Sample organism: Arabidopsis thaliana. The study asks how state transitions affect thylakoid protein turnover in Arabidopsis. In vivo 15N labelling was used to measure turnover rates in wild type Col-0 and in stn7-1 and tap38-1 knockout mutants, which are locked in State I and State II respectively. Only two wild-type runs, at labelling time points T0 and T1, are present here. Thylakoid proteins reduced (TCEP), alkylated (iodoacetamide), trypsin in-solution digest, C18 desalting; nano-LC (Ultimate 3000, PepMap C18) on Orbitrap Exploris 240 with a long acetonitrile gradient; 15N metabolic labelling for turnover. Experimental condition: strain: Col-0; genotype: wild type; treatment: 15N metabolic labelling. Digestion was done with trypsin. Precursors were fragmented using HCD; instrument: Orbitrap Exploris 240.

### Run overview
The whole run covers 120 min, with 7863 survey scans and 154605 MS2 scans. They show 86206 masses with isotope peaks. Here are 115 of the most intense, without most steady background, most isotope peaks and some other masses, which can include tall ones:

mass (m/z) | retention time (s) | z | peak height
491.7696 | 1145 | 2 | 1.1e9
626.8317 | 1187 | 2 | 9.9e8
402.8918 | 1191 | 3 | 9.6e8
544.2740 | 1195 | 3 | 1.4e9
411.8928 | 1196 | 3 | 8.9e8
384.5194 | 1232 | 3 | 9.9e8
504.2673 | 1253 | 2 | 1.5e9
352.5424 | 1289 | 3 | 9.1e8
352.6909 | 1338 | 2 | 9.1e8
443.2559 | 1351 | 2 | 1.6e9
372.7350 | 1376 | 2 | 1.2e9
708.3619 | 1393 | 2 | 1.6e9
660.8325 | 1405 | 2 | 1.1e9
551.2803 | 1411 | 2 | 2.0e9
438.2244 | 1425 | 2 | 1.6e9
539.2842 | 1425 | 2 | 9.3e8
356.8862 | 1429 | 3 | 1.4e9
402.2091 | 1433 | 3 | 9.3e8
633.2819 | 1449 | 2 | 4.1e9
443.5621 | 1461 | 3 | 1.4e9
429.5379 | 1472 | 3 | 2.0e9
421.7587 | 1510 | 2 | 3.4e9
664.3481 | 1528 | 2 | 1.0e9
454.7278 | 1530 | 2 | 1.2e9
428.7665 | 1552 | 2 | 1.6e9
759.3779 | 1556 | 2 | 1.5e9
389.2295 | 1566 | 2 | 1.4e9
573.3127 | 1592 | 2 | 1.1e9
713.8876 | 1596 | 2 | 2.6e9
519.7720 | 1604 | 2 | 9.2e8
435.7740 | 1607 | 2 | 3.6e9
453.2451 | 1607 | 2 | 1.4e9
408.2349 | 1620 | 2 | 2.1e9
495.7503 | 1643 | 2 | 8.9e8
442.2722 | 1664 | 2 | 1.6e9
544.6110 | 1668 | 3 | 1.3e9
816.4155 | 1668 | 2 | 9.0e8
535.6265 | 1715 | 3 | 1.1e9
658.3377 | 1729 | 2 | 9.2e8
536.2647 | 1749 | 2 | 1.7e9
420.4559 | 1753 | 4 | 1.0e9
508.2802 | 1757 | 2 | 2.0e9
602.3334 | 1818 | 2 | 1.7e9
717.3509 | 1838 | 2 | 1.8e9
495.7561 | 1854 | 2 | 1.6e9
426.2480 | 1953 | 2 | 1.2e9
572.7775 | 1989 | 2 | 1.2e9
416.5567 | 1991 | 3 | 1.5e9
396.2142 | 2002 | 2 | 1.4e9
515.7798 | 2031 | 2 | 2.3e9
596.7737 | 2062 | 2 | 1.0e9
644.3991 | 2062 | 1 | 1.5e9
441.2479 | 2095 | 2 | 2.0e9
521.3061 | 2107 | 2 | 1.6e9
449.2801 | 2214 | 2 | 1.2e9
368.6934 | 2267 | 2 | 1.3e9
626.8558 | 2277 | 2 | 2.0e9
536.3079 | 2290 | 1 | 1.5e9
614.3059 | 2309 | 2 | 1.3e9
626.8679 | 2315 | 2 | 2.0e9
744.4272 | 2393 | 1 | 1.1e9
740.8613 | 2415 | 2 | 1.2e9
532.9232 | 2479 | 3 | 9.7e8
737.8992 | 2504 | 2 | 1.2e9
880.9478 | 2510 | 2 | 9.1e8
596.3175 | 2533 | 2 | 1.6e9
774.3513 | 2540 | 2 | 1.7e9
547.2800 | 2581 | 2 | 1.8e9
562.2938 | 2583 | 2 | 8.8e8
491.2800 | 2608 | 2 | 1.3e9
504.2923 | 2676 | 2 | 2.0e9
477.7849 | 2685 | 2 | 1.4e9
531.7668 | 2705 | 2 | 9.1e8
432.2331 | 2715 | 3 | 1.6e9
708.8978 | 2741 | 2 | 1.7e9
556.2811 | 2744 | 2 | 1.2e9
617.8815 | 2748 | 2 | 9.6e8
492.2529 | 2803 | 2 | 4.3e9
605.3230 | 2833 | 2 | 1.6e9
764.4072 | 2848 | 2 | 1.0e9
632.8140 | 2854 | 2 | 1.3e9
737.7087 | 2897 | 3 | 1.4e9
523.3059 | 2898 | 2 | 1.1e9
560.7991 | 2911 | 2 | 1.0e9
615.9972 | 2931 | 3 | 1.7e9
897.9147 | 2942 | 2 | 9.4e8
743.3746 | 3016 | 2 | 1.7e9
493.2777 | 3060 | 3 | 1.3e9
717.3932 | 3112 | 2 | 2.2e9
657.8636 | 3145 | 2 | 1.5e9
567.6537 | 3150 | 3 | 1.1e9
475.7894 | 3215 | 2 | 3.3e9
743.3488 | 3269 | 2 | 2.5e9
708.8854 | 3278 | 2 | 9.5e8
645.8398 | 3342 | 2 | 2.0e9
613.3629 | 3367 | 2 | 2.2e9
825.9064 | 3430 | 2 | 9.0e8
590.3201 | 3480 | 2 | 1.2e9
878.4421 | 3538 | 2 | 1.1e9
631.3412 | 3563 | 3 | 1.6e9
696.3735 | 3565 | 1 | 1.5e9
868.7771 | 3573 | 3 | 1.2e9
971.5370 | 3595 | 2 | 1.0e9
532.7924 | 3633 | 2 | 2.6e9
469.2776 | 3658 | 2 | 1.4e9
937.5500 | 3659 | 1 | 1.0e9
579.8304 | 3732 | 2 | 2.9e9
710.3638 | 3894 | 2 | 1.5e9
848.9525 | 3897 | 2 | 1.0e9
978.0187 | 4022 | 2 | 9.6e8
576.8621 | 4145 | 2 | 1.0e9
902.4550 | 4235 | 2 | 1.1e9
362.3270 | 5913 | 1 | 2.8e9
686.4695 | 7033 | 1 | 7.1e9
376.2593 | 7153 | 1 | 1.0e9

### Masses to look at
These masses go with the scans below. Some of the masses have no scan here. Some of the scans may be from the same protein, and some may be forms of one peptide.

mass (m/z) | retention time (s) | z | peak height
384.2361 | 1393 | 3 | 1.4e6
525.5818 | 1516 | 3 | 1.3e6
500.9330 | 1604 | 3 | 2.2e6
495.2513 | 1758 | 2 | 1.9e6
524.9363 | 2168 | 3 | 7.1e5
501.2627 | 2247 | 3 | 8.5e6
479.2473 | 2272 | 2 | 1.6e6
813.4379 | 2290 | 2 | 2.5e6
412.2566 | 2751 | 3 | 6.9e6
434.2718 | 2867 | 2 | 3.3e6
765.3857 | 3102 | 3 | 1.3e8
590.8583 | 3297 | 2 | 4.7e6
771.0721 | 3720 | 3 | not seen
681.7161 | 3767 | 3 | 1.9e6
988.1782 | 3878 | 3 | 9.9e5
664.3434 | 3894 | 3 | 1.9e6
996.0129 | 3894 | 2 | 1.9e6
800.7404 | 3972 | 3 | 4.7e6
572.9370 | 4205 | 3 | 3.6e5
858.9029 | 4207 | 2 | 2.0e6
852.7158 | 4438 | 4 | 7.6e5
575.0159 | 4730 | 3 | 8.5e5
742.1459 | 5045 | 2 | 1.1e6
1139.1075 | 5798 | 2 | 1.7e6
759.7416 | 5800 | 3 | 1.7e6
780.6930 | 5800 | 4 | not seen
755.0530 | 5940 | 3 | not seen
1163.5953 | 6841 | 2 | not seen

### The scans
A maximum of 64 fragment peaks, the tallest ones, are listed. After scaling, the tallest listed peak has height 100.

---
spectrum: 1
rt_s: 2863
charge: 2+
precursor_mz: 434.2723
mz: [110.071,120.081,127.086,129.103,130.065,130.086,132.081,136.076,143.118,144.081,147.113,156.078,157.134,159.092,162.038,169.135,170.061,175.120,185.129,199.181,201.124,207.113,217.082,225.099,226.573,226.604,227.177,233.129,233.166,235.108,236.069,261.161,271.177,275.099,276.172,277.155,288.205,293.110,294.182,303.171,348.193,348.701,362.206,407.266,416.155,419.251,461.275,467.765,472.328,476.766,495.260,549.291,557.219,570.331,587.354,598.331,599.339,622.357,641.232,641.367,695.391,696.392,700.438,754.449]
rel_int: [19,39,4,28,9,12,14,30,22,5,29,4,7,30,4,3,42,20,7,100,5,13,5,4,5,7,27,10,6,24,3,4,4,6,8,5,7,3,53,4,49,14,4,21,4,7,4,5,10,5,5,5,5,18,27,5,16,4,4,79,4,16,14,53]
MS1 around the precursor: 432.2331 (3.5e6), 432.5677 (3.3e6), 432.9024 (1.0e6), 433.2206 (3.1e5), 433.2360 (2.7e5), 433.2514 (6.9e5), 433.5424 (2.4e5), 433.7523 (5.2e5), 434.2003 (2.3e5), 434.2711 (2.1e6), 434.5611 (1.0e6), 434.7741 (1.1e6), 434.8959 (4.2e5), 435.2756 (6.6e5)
Annotation: 147.113 y1, 294.182 y2, 407.266 y3, 570.331 y4, 641.367 y5, 754.449 y6, 227.177 b2, 461.275 b4, 129.103 y1-H2O, 130.086 y1-NH3, 276.172 y2-H2O, 277.155 y2-NH3, 199.181 a2, 157.134 LA-CO internal, 185.129 LA internal, 207.113 AY-CO internal, 233.166 LF-CO internal, 235.108 AY internal, 261.161 LF internal, 348.193 LAY internal, 495.260 AYLF internal, 120.081 immonium F, 136.076 immonium Y
Candidates, best first:
* ILAYLFK (prob. 0.99)
From: hypothetical protein (AT9943_LOCUS15162, A0A7G2EYL9)

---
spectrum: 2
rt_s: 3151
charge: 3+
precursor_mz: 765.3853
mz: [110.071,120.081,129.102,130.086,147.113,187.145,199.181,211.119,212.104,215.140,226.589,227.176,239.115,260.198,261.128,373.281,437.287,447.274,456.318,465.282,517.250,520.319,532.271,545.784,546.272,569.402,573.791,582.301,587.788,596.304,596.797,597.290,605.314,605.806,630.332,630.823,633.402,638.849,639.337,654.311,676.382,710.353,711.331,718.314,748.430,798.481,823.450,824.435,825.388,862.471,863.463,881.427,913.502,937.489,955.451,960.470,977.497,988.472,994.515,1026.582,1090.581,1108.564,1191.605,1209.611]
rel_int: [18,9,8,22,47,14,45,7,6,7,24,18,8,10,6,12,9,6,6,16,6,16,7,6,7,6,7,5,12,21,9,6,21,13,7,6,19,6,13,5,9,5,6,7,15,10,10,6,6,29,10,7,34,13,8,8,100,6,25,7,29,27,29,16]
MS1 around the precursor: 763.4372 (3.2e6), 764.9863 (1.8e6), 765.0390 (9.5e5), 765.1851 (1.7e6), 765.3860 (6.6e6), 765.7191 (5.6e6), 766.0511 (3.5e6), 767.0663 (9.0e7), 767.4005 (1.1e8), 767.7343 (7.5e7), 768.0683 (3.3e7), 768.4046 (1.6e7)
Annotation: 147.113 y1, 260.198 y2, 373.281 y3, 187.145 y3²⁺, 994.515 y9, 824.435 b7, 129.102 y1-H2O, 130.086 y1-NH3, 456.318 y4-H2O, 532.271 y10-H2O²⁺, 110.071 immonium H, 120.081 immonium F
Candidates, best first:
* DIFHTIPYEPSSAMC(+57.02)ATLLK (prob. 0.60)
From: Pentatricopeptide repeat-containing protein At1g22830 (PCMP-E24, Q4V389), if the peptide is right

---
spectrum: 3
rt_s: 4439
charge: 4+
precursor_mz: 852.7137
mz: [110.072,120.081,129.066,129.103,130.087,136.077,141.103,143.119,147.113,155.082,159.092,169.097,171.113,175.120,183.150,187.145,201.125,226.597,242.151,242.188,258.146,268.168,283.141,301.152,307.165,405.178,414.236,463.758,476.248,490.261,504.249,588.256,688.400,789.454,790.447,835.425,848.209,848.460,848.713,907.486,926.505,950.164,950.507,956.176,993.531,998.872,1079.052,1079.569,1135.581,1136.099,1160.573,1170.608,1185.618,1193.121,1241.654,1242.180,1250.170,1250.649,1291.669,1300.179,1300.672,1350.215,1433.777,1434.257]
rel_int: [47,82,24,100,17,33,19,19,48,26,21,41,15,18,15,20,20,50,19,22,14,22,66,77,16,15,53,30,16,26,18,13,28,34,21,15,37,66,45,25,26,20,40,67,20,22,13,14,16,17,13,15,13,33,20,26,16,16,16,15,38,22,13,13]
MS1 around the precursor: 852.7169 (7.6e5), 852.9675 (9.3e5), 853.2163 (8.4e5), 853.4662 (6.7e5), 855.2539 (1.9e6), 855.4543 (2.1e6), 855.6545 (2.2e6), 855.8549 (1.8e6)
Annotation: 147.113 y1, 490.261 y4, 688.400 y6, 789.454 y7, 926.505 y8, 463.758 y8²⁺, 1079.052 y19²⁺, 1135.581 y20²⁺, 1193.121 y21²⁺, 1300.179 y23²⁺, 1433.777 y26²⁺, 956.176 y26³⁺, 998.872 y27³⁺, 301.152 b3, 414.236 b4, 1241.654 b23²⁺, 907.486 b25³⁺, 129.103 y1-H2O, 130.087 y1-NH3, 258.146 y2-NH3, 1291.669 y23-NH3²⁺, 155.082 b2-H2O, 283.141 b3-H2O, 848.209 parent-H2O⁴⁺, 848.460 parent-NH3⁴⁺, 141.103 PA-CO internal, 143.119 AV-CO internal, 169.097 PA internal, 171.113 AV internal, 201.125 VT internal, 242.151 QL internal, 242.188 LK internal, 268.168 PAV internal, 110.072 immonium H, 120.081 immonium F, 848.713 parent-NH3⁴⁺ isotope, 1300.672 y23²⁺ isotope
Candidates, best first:
* ATQLKPAVTIDLEELEREGLGFAHTVVSQQK (prob. 0.90)
From: Monodehydroascorbate reductase 4, peroxisomal (MDAR4, Q9LK94)

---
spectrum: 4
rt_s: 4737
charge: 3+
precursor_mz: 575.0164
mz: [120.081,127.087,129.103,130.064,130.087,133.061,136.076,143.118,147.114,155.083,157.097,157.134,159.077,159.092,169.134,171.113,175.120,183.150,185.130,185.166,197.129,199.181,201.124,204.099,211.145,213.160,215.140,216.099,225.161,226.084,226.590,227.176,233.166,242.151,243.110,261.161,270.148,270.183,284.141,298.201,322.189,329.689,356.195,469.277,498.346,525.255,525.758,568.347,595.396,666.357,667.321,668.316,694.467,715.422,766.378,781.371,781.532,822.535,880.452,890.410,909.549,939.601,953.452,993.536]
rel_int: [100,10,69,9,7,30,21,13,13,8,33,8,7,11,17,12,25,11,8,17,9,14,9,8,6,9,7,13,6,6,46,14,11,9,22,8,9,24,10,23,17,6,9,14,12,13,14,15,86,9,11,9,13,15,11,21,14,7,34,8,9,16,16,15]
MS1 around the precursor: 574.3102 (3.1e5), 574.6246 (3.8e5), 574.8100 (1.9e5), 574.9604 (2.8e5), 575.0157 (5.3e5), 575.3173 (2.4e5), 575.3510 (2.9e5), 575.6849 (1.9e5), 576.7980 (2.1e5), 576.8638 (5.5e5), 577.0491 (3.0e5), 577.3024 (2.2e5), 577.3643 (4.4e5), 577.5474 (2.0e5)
Annotation: 175.120 y1, 498.346 y4, 595.396 y5, 298.201 y5²⁺, 694.467 y6, 822.535 y7, 909.549 y8, 243.110 b2, 356.195 b3, 469.277 b4, 568.347 b5, 715.422 b6, 226.084 b2-NH3, 120.081 immonium F
Candidates, best first:
* NQILVFVSQVPPILR (prob. 0.99)
From: Importin beta-like SAD2 homolog (At3g59020, F4J738)

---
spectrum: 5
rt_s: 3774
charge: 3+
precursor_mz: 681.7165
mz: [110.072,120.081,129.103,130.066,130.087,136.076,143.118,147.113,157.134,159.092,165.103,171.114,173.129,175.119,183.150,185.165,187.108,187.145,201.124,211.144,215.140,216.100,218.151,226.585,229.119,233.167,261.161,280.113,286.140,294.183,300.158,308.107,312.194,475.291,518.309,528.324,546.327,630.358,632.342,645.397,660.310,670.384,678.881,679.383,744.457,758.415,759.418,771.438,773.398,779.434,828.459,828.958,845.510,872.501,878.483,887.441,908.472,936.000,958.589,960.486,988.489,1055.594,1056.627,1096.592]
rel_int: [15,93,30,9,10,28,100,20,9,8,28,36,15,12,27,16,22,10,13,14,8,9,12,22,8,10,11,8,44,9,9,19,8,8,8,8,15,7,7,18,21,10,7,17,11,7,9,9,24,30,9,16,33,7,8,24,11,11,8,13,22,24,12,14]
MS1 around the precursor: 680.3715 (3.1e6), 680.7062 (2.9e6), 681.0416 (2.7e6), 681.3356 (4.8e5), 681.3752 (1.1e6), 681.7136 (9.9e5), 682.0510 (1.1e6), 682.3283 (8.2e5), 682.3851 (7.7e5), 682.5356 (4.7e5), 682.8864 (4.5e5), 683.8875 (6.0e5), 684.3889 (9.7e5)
Annotation: 147.113 y1, 475.291 y5, 546.327 y6, 645.397 y7, 744.457 y8, 845.510 y9, 958.589 y10, 528.324 y11²⁺, 660.310 b6, 773.398 b7, 887.441 b8, 988.489 b9, 129.103 y1-H2O, 130.087 y1-NH3, 294.183 TPL-H2O internal, 312.194 TPL internal, 136.076 immonium Y
Candidates, best first:
* DRPAGYLNTPLTVVAAGLSK (prob. 0.99)
From: YlmG homolog protein 1-2, chloroplastic (YLMG1-2, Q9SUE0)

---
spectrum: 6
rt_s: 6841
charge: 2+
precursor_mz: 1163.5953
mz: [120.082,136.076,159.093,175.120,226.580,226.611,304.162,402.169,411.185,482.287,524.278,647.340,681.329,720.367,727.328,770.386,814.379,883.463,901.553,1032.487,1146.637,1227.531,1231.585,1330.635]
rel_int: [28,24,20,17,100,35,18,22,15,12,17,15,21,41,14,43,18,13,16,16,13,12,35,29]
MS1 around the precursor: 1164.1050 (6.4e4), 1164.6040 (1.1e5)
Annotation: 175.120 y1, 304.162 y2, 727.328 y6, 814.379 y7, 1032.487 y9, 1231.585 y12, 1330.635 y13, 402.169 b3, 770.386 b7, 883.463 b8, 681.329 b6-H2O, 120.082 immonium F
Candidates, best first:
* (+42.01)-MDLPSLALIVGAAAFSPNPDER (prob. 0.90)
From: Importin beta-like SAD2 homolog (At3g59020, F4J738)

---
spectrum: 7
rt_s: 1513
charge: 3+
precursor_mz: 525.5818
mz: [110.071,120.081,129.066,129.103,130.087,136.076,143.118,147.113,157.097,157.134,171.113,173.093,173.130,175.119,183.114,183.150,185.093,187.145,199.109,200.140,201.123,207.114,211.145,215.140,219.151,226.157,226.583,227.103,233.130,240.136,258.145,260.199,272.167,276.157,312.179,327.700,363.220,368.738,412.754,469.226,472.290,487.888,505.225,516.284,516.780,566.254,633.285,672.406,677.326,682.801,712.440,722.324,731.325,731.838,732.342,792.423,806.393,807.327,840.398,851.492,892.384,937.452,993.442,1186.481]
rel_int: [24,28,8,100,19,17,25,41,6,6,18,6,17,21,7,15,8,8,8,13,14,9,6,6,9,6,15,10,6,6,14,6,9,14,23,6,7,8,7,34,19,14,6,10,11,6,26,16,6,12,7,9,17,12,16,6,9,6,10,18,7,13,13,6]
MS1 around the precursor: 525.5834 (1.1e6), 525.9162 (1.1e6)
Annotation: 147.113 y1, 276.157 y2, 505.225 y4, 633.285 y6, 732.342 y7, 892.384 y8, 993.442 y9, 682.801 y12²⁺, 731.325 y13²⁺, 487.888 y13³⁺, 211.145 b2, 129.103 y1-H2O, 130.087 y1-NH3, 258.145 y2-H2O, 722.324 y13-H2O²⁺, 183.150 a2, 110.071 immonium H, 120.081 immonium F
Candidates, best first:
* LPSFHTC(+57.02)VGANDEK (prob. 0.99)
From: Monodehydroascorbate reductase 4, peroxisomal (MDAR4, Q9LK94)

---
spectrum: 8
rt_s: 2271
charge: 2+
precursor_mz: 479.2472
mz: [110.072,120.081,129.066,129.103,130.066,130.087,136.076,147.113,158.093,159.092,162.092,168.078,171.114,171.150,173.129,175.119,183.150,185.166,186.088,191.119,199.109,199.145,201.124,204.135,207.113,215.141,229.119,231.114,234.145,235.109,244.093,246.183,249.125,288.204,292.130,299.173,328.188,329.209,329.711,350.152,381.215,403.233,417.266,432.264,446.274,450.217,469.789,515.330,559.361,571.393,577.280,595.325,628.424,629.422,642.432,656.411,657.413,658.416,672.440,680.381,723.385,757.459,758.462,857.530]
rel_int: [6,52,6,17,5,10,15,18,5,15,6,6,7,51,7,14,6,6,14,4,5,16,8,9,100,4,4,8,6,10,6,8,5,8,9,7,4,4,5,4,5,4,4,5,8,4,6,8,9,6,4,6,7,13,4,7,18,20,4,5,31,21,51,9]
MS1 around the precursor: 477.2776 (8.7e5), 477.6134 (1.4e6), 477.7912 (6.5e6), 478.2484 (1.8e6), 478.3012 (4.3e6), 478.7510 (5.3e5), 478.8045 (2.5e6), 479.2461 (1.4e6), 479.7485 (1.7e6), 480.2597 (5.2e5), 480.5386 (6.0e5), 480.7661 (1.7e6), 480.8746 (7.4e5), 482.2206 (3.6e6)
Annotation: 147.113 y1, 246.183 y2, 432.264 y3, 595.325 y4, 723.385 y6, 235.109 b2, 292.130 b3, 129.103 y1-H2O, 130.087 y1-NH3, 207.113 a2, 120.081 immonium F, 136.076 immonium Y, 159.092 immonium W
Candidates, best first:
* SFGAYWVK (prob. 0.99)
From: Monodehydroascorbate reductase 4, peroxisomal (MDAR4, Q9LK94)
Probable second peptide in the scan: QGIPLITGR, charge 2, m/z 477.79; its peaks: 175.119 y1, 186.088 b2, 299.173 b3, 446.274 y4, 559.361 y5, 656.411 y6

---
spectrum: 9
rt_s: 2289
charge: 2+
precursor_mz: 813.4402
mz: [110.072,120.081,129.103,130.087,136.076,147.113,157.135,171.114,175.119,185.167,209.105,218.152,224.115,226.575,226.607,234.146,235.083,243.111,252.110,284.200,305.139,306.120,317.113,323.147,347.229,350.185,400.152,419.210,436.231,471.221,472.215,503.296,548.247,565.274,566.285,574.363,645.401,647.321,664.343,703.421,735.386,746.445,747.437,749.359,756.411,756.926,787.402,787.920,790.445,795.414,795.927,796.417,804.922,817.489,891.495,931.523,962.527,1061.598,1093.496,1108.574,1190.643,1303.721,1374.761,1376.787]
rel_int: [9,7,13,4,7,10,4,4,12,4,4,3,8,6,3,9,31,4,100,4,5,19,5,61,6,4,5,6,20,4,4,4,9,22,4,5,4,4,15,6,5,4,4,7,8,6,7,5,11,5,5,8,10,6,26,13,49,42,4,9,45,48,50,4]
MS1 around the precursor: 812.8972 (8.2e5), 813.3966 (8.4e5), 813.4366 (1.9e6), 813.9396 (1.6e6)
Annotation: 175.119 y1, 503.296 y5, 790.445 y8, 891.495 y9, 962.527 y10, 1061.598 y11, 1190.643 y12, 1303.721 y13, 1374.761 y14, 756.411 y15²⁺, 252.110 b2, 323.147 b3, 436.231 b4, 565.274 b5, 664.343 b6, 735.386 b7, 235.083 b2-NH3, 305.139 b3-H2O, 306.120 b3-NH3, 419.210 b4-NH3, 548.247 b5-NH3, 647.321 b6-NH3, 224.115 a2, 804.922 parent-NH3²⁺, 171.114 VA internal, 209.105 HA internal, 110.072 immonium H
Candidates, best first:
* NHALEVATSSLASVAR (prob. 0.99)
From: hypothetical protein (AT9943_LOCUS15162, A0A7G2EYL9)

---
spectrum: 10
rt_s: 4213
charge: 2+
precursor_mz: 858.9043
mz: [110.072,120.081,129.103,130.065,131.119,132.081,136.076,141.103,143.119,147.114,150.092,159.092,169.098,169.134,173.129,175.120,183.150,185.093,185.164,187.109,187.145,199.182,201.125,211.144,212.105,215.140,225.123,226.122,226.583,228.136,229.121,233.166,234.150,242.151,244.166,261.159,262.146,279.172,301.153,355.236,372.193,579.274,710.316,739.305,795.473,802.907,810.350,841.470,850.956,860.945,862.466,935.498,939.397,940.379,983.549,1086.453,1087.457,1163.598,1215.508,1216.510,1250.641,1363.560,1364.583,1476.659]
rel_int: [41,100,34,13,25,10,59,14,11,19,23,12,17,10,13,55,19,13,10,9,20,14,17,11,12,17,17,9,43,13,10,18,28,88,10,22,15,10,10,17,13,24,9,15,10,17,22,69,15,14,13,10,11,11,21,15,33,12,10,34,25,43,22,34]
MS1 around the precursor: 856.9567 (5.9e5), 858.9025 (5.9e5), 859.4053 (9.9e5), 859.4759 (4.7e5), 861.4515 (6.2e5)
Annotation: 175.120 y1, 579.274 y4, 739.305 y5, 810.350 y6, 939.397 y7, 1086.453 y8, 1215.508 y9, 242.151 b2, 355.236 b3, 225.123 b2-NH3, 120.081 immonium F
Candidates, best first:
* LQLFEFEAC(+57.02)PFC(+57.02)R (prob. 0.99)
From: hypothetical protein (AT9943_LOCUS15162, A0A7G2EYL9)

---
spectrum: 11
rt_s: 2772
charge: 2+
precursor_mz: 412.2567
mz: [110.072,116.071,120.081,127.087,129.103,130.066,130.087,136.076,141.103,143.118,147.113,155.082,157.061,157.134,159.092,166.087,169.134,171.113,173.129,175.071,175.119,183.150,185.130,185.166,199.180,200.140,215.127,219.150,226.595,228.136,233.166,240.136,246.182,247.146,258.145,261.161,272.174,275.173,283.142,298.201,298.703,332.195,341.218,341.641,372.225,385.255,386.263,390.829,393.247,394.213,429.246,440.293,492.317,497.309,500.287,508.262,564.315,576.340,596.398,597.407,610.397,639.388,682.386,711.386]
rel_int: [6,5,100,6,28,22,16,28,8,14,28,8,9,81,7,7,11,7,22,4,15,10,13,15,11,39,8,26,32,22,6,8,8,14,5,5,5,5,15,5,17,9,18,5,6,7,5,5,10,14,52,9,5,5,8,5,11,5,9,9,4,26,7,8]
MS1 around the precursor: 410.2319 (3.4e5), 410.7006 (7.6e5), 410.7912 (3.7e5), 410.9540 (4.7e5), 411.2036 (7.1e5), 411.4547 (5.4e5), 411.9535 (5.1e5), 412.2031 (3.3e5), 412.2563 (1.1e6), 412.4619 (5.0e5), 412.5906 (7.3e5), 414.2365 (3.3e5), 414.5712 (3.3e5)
Annotation: 147.113 y1, 246.182 y2, 393.247 y3, 492.317 y4, 639.388 y5, 185.130 b2, 332.195 b3, 129.103 y1-H2O, 130.087 y1-NH3, 157.134 a2, 394.213 FVF internal, 120.081 immonium F
Candidates, best first:
* AIFVFVK (prob. 0.80)
From: Autophagy-related protein 8c (ATG8C, Q8S927) (or a close relative), if the peptide is right

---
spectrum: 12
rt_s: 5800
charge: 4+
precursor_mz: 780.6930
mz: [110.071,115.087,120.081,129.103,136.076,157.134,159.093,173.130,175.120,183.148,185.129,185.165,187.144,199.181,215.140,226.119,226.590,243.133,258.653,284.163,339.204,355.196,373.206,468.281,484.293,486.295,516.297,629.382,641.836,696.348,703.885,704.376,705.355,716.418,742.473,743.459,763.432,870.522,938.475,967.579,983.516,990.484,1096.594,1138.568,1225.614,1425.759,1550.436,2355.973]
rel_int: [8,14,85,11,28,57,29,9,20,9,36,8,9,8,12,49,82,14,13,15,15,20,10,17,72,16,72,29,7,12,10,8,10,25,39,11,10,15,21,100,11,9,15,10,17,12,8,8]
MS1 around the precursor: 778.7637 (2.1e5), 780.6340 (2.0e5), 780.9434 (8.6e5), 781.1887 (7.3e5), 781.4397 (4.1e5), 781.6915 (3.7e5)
Annotation: 175.120 y1, 516.297 y4, 258.653 y4²⁺, 629.382 y5, 742.473 y6, 870.522 y7, 967.579 y8, 484.293 y8²⁺, 1096.594 y19²⁺, 185.129 b2, 373.206 b4, 486.295 b5, 355.196 b4-H2O, 468.281 b5-H2O, 157.134 a2, 187.144 TI-CO internal, 215.140 TI internal, 226.119 PQ internal, 243.133 LE internal, 339.204 PQL internal, 696.348 PHLYGQ internal, 110.071 immonium H, 136.076 immonium Y
Candidates, best first:
* AISTILESISSLPHLYGQIEPQLLPIMR (prob. 0.90)
From: Importin beta-like SAD2 homolog (At3g59020, F4J738)

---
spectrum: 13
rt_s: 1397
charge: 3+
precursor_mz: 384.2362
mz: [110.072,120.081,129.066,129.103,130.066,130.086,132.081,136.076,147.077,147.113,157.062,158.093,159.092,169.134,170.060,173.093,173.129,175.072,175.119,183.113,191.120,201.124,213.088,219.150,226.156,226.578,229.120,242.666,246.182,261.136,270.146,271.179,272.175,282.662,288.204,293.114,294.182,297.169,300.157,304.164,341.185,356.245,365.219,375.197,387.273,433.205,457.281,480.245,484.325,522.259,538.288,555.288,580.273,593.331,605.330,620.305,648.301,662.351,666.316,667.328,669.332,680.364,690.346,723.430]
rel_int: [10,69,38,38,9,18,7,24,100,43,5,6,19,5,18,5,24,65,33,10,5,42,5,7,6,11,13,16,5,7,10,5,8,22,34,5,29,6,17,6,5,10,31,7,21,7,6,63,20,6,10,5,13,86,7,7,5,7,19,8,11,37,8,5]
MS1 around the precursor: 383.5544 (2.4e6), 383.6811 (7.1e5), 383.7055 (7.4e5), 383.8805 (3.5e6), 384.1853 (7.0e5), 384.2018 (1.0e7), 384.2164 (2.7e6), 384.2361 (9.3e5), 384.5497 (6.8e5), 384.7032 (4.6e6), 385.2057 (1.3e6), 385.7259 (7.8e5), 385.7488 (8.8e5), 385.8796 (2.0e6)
Annotation: 175.119 y1, 288.204 y2, 271.179 y4²⁺, 158.093 y1-NH3, 110.072 immonium H
Candidates, best first:
* KHSTRPRLR (prob. 0.15)
* KWIAHILNR (prob. 0.10)
Another sequence also explains some of the peaks.

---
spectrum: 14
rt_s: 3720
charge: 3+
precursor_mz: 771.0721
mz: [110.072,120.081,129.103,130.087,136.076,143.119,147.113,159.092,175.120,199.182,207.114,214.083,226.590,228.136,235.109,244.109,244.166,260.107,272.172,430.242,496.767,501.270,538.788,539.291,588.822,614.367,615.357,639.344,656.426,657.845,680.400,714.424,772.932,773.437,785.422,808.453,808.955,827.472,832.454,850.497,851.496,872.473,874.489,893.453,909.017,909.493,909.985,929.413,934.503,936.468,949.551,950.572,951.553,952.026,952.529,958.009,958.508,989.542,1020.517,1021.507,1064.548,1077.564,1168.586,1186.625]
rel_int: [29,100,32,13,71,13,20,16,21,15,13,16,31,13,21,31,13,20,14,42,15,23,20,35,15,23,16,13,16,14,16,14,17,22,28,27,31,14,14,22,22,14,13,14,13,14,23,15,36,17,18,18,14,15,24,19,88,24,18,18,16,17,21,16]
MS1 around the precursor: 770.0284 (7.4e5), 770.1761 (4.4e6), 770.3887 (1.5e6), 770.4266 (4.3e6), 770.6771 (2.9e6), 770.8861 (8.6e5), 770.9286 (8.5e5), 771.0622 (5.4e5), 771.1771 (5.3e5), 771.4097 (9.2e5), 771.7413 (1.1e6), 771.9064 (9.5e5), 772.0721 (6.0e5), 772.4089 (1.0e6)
Annotation: 175.120 y1, 272.172 y2, 936.468 y7, 893.453 b9, 496.767 b10²⁺, 588.822 b12²⁺, 1020.517 b19²⁺, 110.072 immonium H, 136.076 immonium Y
Candidates, best first:
* AATHEAALQVALAQMEYQLPR (prob. 0.90)
From: GTP binding protein-like (HFLX, Q9FJM0)

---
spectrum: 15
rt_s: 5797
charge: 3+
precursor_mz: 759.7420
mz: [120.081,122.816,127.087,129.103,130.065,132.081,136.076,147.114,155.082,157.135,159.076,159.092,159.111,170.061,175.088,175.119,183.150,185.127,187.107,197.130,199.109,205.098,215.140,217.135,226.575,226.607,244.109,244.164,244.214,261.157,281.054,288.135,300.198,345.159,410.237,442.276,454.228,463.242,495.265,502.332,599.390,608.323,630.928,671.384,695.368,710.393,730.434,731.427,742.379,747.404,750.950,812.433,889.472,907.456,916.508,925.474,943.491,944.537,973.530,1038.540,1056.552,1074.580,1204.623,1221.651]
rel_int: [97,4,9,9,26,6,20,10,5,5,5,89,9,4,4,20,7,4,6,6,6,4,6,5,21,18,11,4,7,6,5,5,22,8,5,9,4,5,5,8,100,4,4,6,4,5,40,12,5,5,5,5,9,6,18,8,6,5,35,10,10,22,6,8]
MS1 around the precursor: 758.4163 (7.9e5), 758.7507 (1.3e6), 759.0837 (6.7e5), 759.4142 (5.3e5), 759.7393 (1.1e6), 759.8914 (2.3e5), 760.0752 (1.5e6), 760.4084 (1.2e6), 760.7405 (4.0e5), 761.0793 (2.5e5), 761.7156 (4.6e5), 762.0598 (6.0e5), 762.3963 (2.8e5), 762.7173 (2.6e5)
Annotation: 175.119 y1, 502.332 y4, 599.390 y5, 300.198 y5²⁺, 730.434 y6, 916.508 y7, 973.530 y8, 1074.580 y9, 1221.651 y10, 155.082 b2, 1056.552 b11, 1204.623 y10-NH3, 925.474 b10-H2O, 1038.540 b11-H2O, 127.087 a2, 159.076 TG internal, 197.130 TL-H2O internal, 199.109 PT internal, 215.140 TL internal, 244.109 GW internal, 345.159 TGW internal, 120.081 immonium F, 159.092 immonium W
Candidates, best first:
* GPSTGLLESTLFTGWMPTLLR (prob. 0.99)
From: hypothetical protein (AT9943_LOCUS15162, A0A7G2EYL9)

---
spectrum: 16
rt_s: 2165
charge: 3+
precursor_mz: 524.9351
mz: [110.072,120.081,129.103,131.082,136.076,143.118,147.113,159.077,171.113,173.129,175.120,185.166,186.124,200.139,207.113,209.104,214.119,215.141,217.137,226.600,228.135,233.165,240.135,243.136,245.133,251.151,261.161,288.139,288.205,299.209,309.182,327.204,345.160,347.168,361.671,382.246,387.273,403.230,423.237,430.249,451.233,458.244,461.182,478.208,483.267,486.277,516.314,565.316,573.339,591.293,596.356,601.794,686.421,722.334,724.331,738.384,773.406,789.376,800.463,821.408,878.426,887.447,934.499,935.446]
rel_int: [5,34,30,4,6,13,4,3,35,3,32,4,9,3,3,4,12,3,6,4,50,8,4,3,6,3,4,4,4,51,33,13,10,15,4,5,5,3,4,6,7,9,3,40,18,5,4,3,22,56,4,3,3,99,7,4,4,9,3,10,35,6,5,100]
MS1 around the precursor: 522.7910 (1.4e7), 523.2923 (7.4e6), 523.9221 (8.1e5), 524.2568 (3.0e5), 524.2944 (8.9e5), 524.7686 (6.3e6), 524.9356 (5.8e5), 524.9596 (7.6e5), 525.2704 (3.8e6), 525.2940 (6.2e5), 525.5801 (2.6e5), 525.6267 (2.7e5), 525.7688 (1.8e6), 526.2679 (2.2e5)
Annotation: 147.113 y1, 738.384 y6, 601.794 y10²⁺, 159.077 b2, 129.103 y1-H2O, 240.135 b3-H2O, 131.082 a2, 120.081 immonium F
Candidates, best first:
* GTVLTSFEFDSNKK (prob. 0.90)
From: Monodehydroascorbate reductase 4, peroxisomal (MDAR4, Q9LK94)
Probable second peptide in the scan: IGGVMIMGDR, charge 2, m/z 524.77; its peaks: 171.113 b2, 175.120 y1, 228.135 b3, 327.204 b4, 347.168 y3, 458.244 b5, 478.208 y4, 591.293 y5, 722.334 y6, 878.426 y8, 935.446 y9

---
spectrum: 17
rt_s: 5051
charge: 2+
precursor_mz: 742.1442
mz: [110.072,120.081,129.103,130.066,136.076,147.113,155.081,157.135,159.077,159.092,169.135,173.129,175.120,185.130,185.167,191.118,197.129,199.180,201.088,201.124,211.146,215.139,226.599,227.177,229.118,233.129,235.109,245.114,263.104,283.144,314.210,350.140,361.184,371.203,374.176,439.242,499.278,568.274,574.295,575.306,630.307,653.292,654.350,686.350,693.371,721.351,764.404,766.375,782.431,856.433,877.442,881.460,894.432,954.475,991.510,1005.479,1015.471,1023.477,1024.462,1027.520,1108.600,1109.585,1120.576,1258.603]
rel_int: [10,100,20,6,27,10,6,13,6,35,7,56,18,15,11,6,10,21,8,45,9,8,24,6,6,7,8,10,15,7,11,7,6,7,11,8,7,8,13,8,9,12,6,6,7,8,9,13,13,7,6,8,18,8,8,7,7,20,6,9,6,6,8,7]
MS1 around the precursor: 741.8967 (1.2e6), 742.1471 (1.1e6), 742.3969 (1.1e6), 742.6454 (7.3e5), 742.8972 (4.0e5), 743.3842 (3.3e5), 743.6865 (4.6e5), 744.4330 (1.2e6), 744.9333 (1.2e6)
Annotation: no assignments
Candidates, best first: none found

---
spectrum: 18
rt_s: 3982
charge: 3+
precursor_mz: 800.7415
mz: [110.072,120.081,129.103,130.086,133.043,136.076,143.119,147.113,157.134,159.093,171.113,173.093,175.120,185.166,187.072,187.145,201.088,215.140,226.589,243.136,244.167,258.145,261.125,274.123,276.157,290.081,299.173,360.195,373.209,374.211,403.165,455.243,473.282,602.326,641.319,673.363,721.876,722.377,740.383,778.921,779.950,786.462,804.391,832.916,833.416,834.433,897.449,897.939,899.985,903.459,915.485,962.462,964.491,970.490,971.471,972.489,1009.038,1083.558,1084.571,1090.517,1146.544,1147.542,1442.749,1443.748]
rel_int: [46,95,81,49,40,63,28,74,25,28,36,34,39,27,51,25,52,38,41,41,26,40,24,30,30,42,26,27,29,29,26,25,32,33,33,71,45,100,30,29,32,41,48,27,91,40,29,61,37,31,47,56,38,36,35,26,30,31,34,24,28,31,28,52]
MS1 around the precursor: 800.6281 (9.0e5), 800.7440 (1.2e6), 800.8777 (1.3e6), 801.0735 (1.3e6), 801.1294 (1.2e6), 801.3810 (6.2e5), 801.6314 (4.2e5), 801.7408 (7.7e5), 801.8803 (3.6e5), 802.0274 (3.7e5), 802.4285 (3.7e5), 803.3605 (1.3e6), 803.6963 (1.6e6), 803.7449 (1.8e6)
Annotation: 175.120 y1, 360.195 y7²⁺, 833.416 y8, 1083.558 y10, 1442.749 y13, 721.876 y13²⁺, 201.088 b2, 834.433 y15-NH3²⁺, 832.916 b14-NH3²⁺, 173.093 a2, 374.211 LPY internal, 403.165 LC(+57.02)E internal, 473.282 LPYV internal, 110.072 immonium H, 133.043 immonium C(cam), 136.076 immonium Y, 1084.571 y10 isotope
Candidates, best first:
* EALC(+57.02)ELELPYVLHNIGEGSTR (prob. 0.90)
From: hypothetical protein (AT9943_LOCUS15162, A0A7G2EYL9)

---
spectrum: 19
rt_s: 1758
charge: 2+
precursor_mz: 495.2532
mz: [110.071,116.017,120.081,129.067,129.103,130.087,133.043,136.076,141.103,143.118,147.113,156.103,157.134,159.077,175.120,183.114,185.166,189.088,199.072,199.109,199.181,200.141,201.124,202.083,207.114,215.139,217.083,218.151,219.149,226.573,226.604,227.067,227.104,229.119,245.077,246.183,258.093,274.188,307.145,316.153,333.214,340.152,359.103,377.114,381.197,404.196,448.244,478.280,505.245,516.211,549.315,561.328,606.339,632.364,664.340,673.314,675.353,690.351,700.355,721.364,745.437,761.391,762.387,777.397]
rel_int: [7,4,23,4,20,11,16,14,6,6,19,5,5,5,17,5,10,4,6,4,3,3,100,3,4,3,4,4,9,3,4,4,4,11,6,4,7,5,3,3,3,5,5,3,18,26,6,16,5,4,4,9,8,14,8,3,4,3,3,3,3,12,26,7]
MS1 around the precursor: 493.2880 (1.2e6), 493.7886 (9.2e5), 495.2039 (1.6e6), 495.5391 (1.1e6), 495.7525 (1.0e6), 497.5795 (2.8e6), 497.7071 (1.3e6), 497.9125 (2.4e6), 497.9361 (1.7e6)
Annotation: 147.113 y1, 246.183 y2, 664.340 y6, 761.391 y7, 381.197 y7²⁺, 229.119 b2, 129.103 y1-H2O, 130.087 y1-NH3, 201.124 a2, 516.211 PSAEM internal
Candidates, best first:
* DIPSAEMVK (prob. 0.50)
From: Monodehydroascorbate reductase 4, peroxisomal (MDAR4, Q9LK94), if the peptide is right

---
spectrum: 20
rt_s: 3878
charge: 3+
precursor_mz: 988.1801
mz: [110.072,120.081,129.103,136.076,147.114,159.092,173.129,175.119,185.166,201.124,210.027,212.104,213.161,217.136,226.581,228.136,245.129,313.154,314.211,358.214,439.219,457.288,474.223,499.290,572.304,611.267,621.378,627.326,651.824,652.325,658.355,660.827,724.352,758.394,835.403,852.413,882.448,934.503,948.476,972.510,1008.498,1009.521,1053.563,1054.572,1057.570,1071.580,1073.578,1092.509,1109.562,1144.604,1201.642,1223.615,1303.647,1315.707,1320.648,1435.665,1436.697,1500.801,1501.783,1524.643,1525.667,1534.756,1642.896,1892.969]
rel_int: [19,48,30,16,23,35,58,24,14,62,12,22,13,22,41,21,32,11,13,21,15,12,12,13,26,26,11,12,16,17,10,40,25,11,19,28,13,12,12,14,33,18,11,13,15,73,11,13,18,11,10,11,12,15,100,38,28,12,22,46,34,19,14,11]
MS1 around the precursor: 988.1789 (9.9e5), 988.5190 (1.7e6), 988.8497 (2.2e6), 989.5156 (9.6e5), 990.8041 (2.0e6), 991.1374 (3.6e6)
Annotation: 147.114 y1, 439.219 y3, 611.267 y5, 724.352 y6, 852.413 y7, 1008.498 y9, 1109.562 y10, 1320.648 y12, 660.827 y12²⁺, 1435.665 y13, 1534.756 y14, 201.124 b2, 314.211 b3, 499.290 b5, 972.510 b10, 1071.580 b11, 1315.707 b13, 658.355 b13²⁺, 1642.896 b16, 129.103 y1-H2O, 651.824 y12-H2O²⁺, 1223.615 y23-H2O²⁺, 1053.563 b11-H2O, 173.129 a2, 185.166 LV-CO internal, 212.104 PN internal, 213.161 LV internal, 217.136 PF-CO internal, 228.136 LN internal, 245.129 PF internal, 313.154 PNT internal, 358.214 PFL internal, 120.081 immonium F, 136.076 immonium Y, 652.325 y12-H2O²⁺ isotope, 1054.572 b11-H2O isotope
Candidates, best first:
* SLLNASGSNKVPFLVDPNTGVQLGDYEK (prob. 0.99)
From: hypothetical protein (AT9943_LOCUS15162, A0A7G2EYL9)

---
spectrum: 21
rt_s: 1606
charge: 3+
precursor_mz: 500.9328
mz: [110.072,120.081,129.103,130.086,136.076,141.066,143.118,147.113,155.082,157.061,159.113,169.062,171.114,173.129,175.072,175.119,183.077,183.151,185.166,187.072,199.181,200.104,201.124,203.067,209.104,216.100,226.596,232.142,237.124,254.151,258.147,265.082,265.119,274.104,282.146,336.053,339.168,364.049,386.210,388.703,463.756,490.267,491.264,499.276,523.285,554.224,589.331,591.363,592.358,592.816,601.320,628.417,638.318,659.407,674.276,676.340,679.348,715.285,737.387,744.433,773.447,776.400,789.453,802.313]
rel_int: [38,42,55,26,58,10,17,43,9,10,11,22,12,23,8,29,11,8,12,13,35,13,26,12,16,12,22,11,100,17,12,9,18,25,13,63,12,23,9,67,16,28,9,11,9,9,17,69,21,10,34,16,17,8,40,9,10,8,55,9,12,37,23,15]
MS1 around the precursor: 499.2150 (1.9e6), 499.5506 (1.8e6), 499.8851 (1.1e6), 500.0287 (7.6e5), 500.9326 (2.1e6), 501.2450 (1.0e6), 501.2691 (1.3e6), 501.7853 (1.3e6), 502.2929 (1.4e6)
Relative to scan 3, this peptide measures about 1907.05 Da lighter. Shared peaks include that scan's y1, y4, y7 and y8²⁺.
Annotation: 147.113 y1, 490.267 y4, 589.331 y5, 789.453 y7, 463.756 y8²⁺, 499.276 y9²⁺, 601.320 y11²⁺, 187.072 b2, 129.103 y1-H2O, 130.086 y1-NH3, 258.147 y2-NH3, 386.210 y3-NH3, 237.124 y4-NH3²⁺, 592.816 y11-NH3²⁺, 169.062 b2-H2O, 282.146 b3-H2O, 339.168 b4-H2O, 110.072 immonium H, 120.081 immonium F
Candidates, best first:
* EGLGFAHTVVSQQK (prob. 0.99)
From: Monodehydroascorbate reductase 4, peroxisomal (MDAR4, Q9LK94)

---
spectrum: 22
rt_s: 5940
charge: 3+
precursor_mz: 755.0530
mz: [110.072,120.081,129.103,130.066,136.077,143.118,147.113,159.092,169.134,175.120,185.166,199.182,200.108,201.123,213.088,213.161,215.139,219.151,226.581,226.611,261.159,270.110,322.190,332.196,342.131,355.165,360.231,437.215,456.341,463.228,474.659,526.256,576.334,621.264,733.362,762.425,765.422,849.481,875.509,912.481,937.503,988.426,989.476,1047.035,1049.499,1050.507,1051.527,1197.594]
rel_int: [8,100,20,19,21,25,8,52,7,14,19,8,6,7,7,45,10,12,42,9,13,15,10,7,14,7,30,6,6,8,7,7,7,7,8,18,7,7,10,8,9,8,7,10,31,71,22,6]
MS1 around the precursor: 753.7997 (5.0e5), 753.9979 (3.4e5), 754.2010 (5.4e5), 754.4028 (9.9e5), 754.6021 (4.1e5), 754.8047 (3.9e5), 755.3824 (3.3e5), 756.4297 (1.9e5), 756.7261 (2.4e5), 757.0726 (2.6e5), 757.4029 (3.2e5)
Annotation: 147.113 y1, 261.159 y2, 332.196 y3, 463.228 y4, 762.425 y7, 875.509 y8, 342.131 b3, 988.426 b8, 129.103 y1-H2O, 136.077 immonium Y, 159.092 immonium W
Candidates, best first:
* EPDYQQNLWNVISVLMANK picked at isotope +1 (prob. 0.85)
From: Importin beta-like SAD2 homolog (At3g59020, F4J738)

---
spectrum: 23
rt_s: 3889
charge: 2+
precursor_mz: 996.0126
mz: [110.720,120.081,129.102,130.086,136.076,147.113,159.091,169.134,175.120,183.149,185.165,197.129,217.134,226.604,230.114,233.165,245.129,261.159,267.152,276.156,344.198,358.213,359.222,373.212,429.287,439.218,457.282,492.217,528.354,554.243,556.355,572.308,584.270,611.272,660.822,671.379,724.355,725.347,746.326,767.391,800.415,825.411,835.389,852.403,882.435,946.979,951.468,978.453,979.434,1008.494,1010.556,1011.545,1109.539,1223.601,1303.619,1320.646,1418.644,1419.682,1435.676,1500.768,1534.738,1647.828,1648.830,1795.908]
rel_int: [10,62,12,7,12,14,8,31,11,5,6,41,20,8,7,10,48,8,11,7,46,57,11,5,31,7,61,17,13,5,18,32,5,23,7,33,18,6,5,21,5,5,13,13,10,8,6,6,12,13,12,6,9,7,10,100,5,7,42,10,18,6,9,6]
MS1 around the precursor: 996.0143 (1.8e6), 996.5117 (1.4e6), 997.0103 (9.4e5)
Against scan 20, the neutral mass is about 971.51 Da lighter. Shared peaks include scan 20's y6, y7, y9, y10, y12, y12²⁺, y13 and y14. Shifted by that mass: scan 20's b13 to 344.198 (b3 here), b16 to 671.379 (b6 here).
Annotation: 147.113 y1, 276.156 y2, 439.218 y3, 554.243 y4, 611.272 y5, 724.355 y6, 852.403 y7, 951.468 y8, 1008.494 y9, 1109.539 y10, 1223.601 y11, 1320.646 y12, 660.822 y12²⁺, 1435.676 y13, 1534.738 y14, 1647.828 y15, 197.129 b2, 344.198 b3, 457.282 b4, 556.355 b5, 671.379 b6, 129.102 y1-H2O, 130.086 y1-NH3, 835.389 y7-NH3, 1303.619 y12-NH3, 1418.644 y13-NH3, 169.134 a2, 429.287 a4, 528.354 a5, 217.134 PF-CO internal, 233.165 FL-CO internal, 245.129 PF internal, 261.159 FL internal, 358.213 PFL internal, 572.308 PFLVD internal, 120.081 immonium F, 136.076 immonium Y, 1648.830 y15 isotope
Candidates, best first:
* VPFLVDPNTGVQLGDYEK (prob. 0.99)
From: hypothetical protein (AT9943_LOCUS15162, A0A7G2EYL9)

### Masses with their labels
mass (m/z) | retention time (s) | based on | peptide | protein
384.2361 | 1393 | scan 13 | KHSTRPRLR (only a guess) | -
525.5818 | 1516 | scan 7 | LPSFHTC(+57.02)VGANDEK | MDAR4
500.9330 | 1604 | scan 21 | EGLGFAHTVVSQQK | MDAR4
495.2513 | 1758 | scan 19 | DIPSAEMVK (uncertain) | MDAR4, if the peptide is right
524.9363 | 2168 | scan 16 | GTVLTSFEFDSNKK | MDAR4
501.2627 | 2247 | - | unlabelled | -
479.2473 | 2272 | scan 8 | SFGAYWVK | MDAR4
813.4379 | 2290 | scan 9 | NHALEVATSSLASVAR | hypothetical protein (A0A7G2EYL9)
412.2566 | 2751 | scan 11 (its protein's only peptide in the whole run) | AIFVFVK (uncertain) | ATG8C (or a close relative), if the peptide is right (rests on one peptide)
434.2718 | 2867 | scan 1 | ILAYLFK | hypothetical protein (A0A7G2EYL9)
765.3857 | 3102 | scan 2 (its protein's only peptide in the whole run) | DIFHTIPYEPSSAMC(+57.02)ATLLK (uncertain) | PCMP-E24, if the peptide is right (rests on one peptide)
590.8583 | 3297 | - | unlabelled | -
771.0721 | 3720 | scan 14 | AATHEAALQVALAQMEYQLPR | HFLX
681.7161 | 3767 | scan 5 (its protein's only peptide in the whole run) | DRPAGYLNTPLTVVAAGLSK | YLMG1-2 (rests on one peptide)
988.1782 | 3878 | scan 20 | SLLNASGSNKVPFLVDPNTGVQLGDYEK | hypothetical protein (A0A7G2EYL9)
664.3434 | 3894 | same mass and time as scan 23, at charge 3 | VPFLVDPNTGVQLGDYEK | hypothetical protein (A0A7G2EYL9)
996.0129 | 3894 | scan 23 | VPFLVDPNTGVQLGDYEK | hypothetical protein (A0A7G2EYL9)
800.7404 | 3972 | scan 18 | EALC(+57.02)ELELPYVLHNIGEGSTR | hypothetical protein (A0A7G2EYL9)
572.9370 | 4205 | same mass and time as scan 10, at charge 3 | LQLFEFEAC(+57.02)PFC(+57.02)R | hypothetical protein (A0A7G2EYL9)
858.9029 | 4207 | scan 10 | LQLFEFEAC(+57.02)PFC(+57.02)R | hypothetical protein (A0A7G2EYL9)
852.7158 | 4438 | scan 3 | ATQLKPAVTIDLEELEREGLGFAHTVVSQQK | MDAR4
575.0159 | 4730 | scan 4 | NQILVFVSQVPPILR | At3g59020
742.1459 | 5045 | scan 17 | unlabelled | -
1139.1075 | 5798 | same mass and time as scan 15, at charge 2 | GPSTGLLESTLFTGWMPTLLR | hypothetical protein (A0A7G2EYL9)
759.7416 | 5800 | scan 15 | GPSTGLLESTLFTGWMPTLLR | hypothetical protein (A0A7G2EYL9)
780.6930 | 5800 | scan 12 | AISTILESISSLPHLYGQIEPQLLPIMR | At3g59020
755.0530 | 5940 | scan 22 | EPDYQQNLWNVISVLMANK picked at isotope +1 | At3g59020
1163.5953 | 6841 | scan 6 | (+42.01)-MDLPSLALIVGAAAFSPNPDER | At3g59020

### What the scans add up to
- Scans 1, 9, 10, 15, 18, 20 and 23: 7 peptides of hypothetical protein (AT9943_LOCUS15162, A0A7G2EYL9). These scans cover residues 732-747, 772-784, 853-873, 909-929 and 932-966 of its 974 residues.
- Scans 3, 7, 8, 16 and 21: 5 peptides of Monodehydroascorbate reductase 4, peroxisomal (MDAR4, Q9LK94). These scans cover residues 62-75, 224-237, 373-380 and 403-433 of its 488 residues. Scan 19 may belong here too.
- Scans 4, 6, 12 and 22: 4 peptides of Importin beta-like SAD2 homolog (At3g59020, F4J738). These scans cover residues 1-22, 91-105, 617-644 and 718-736 of its 1030 residues.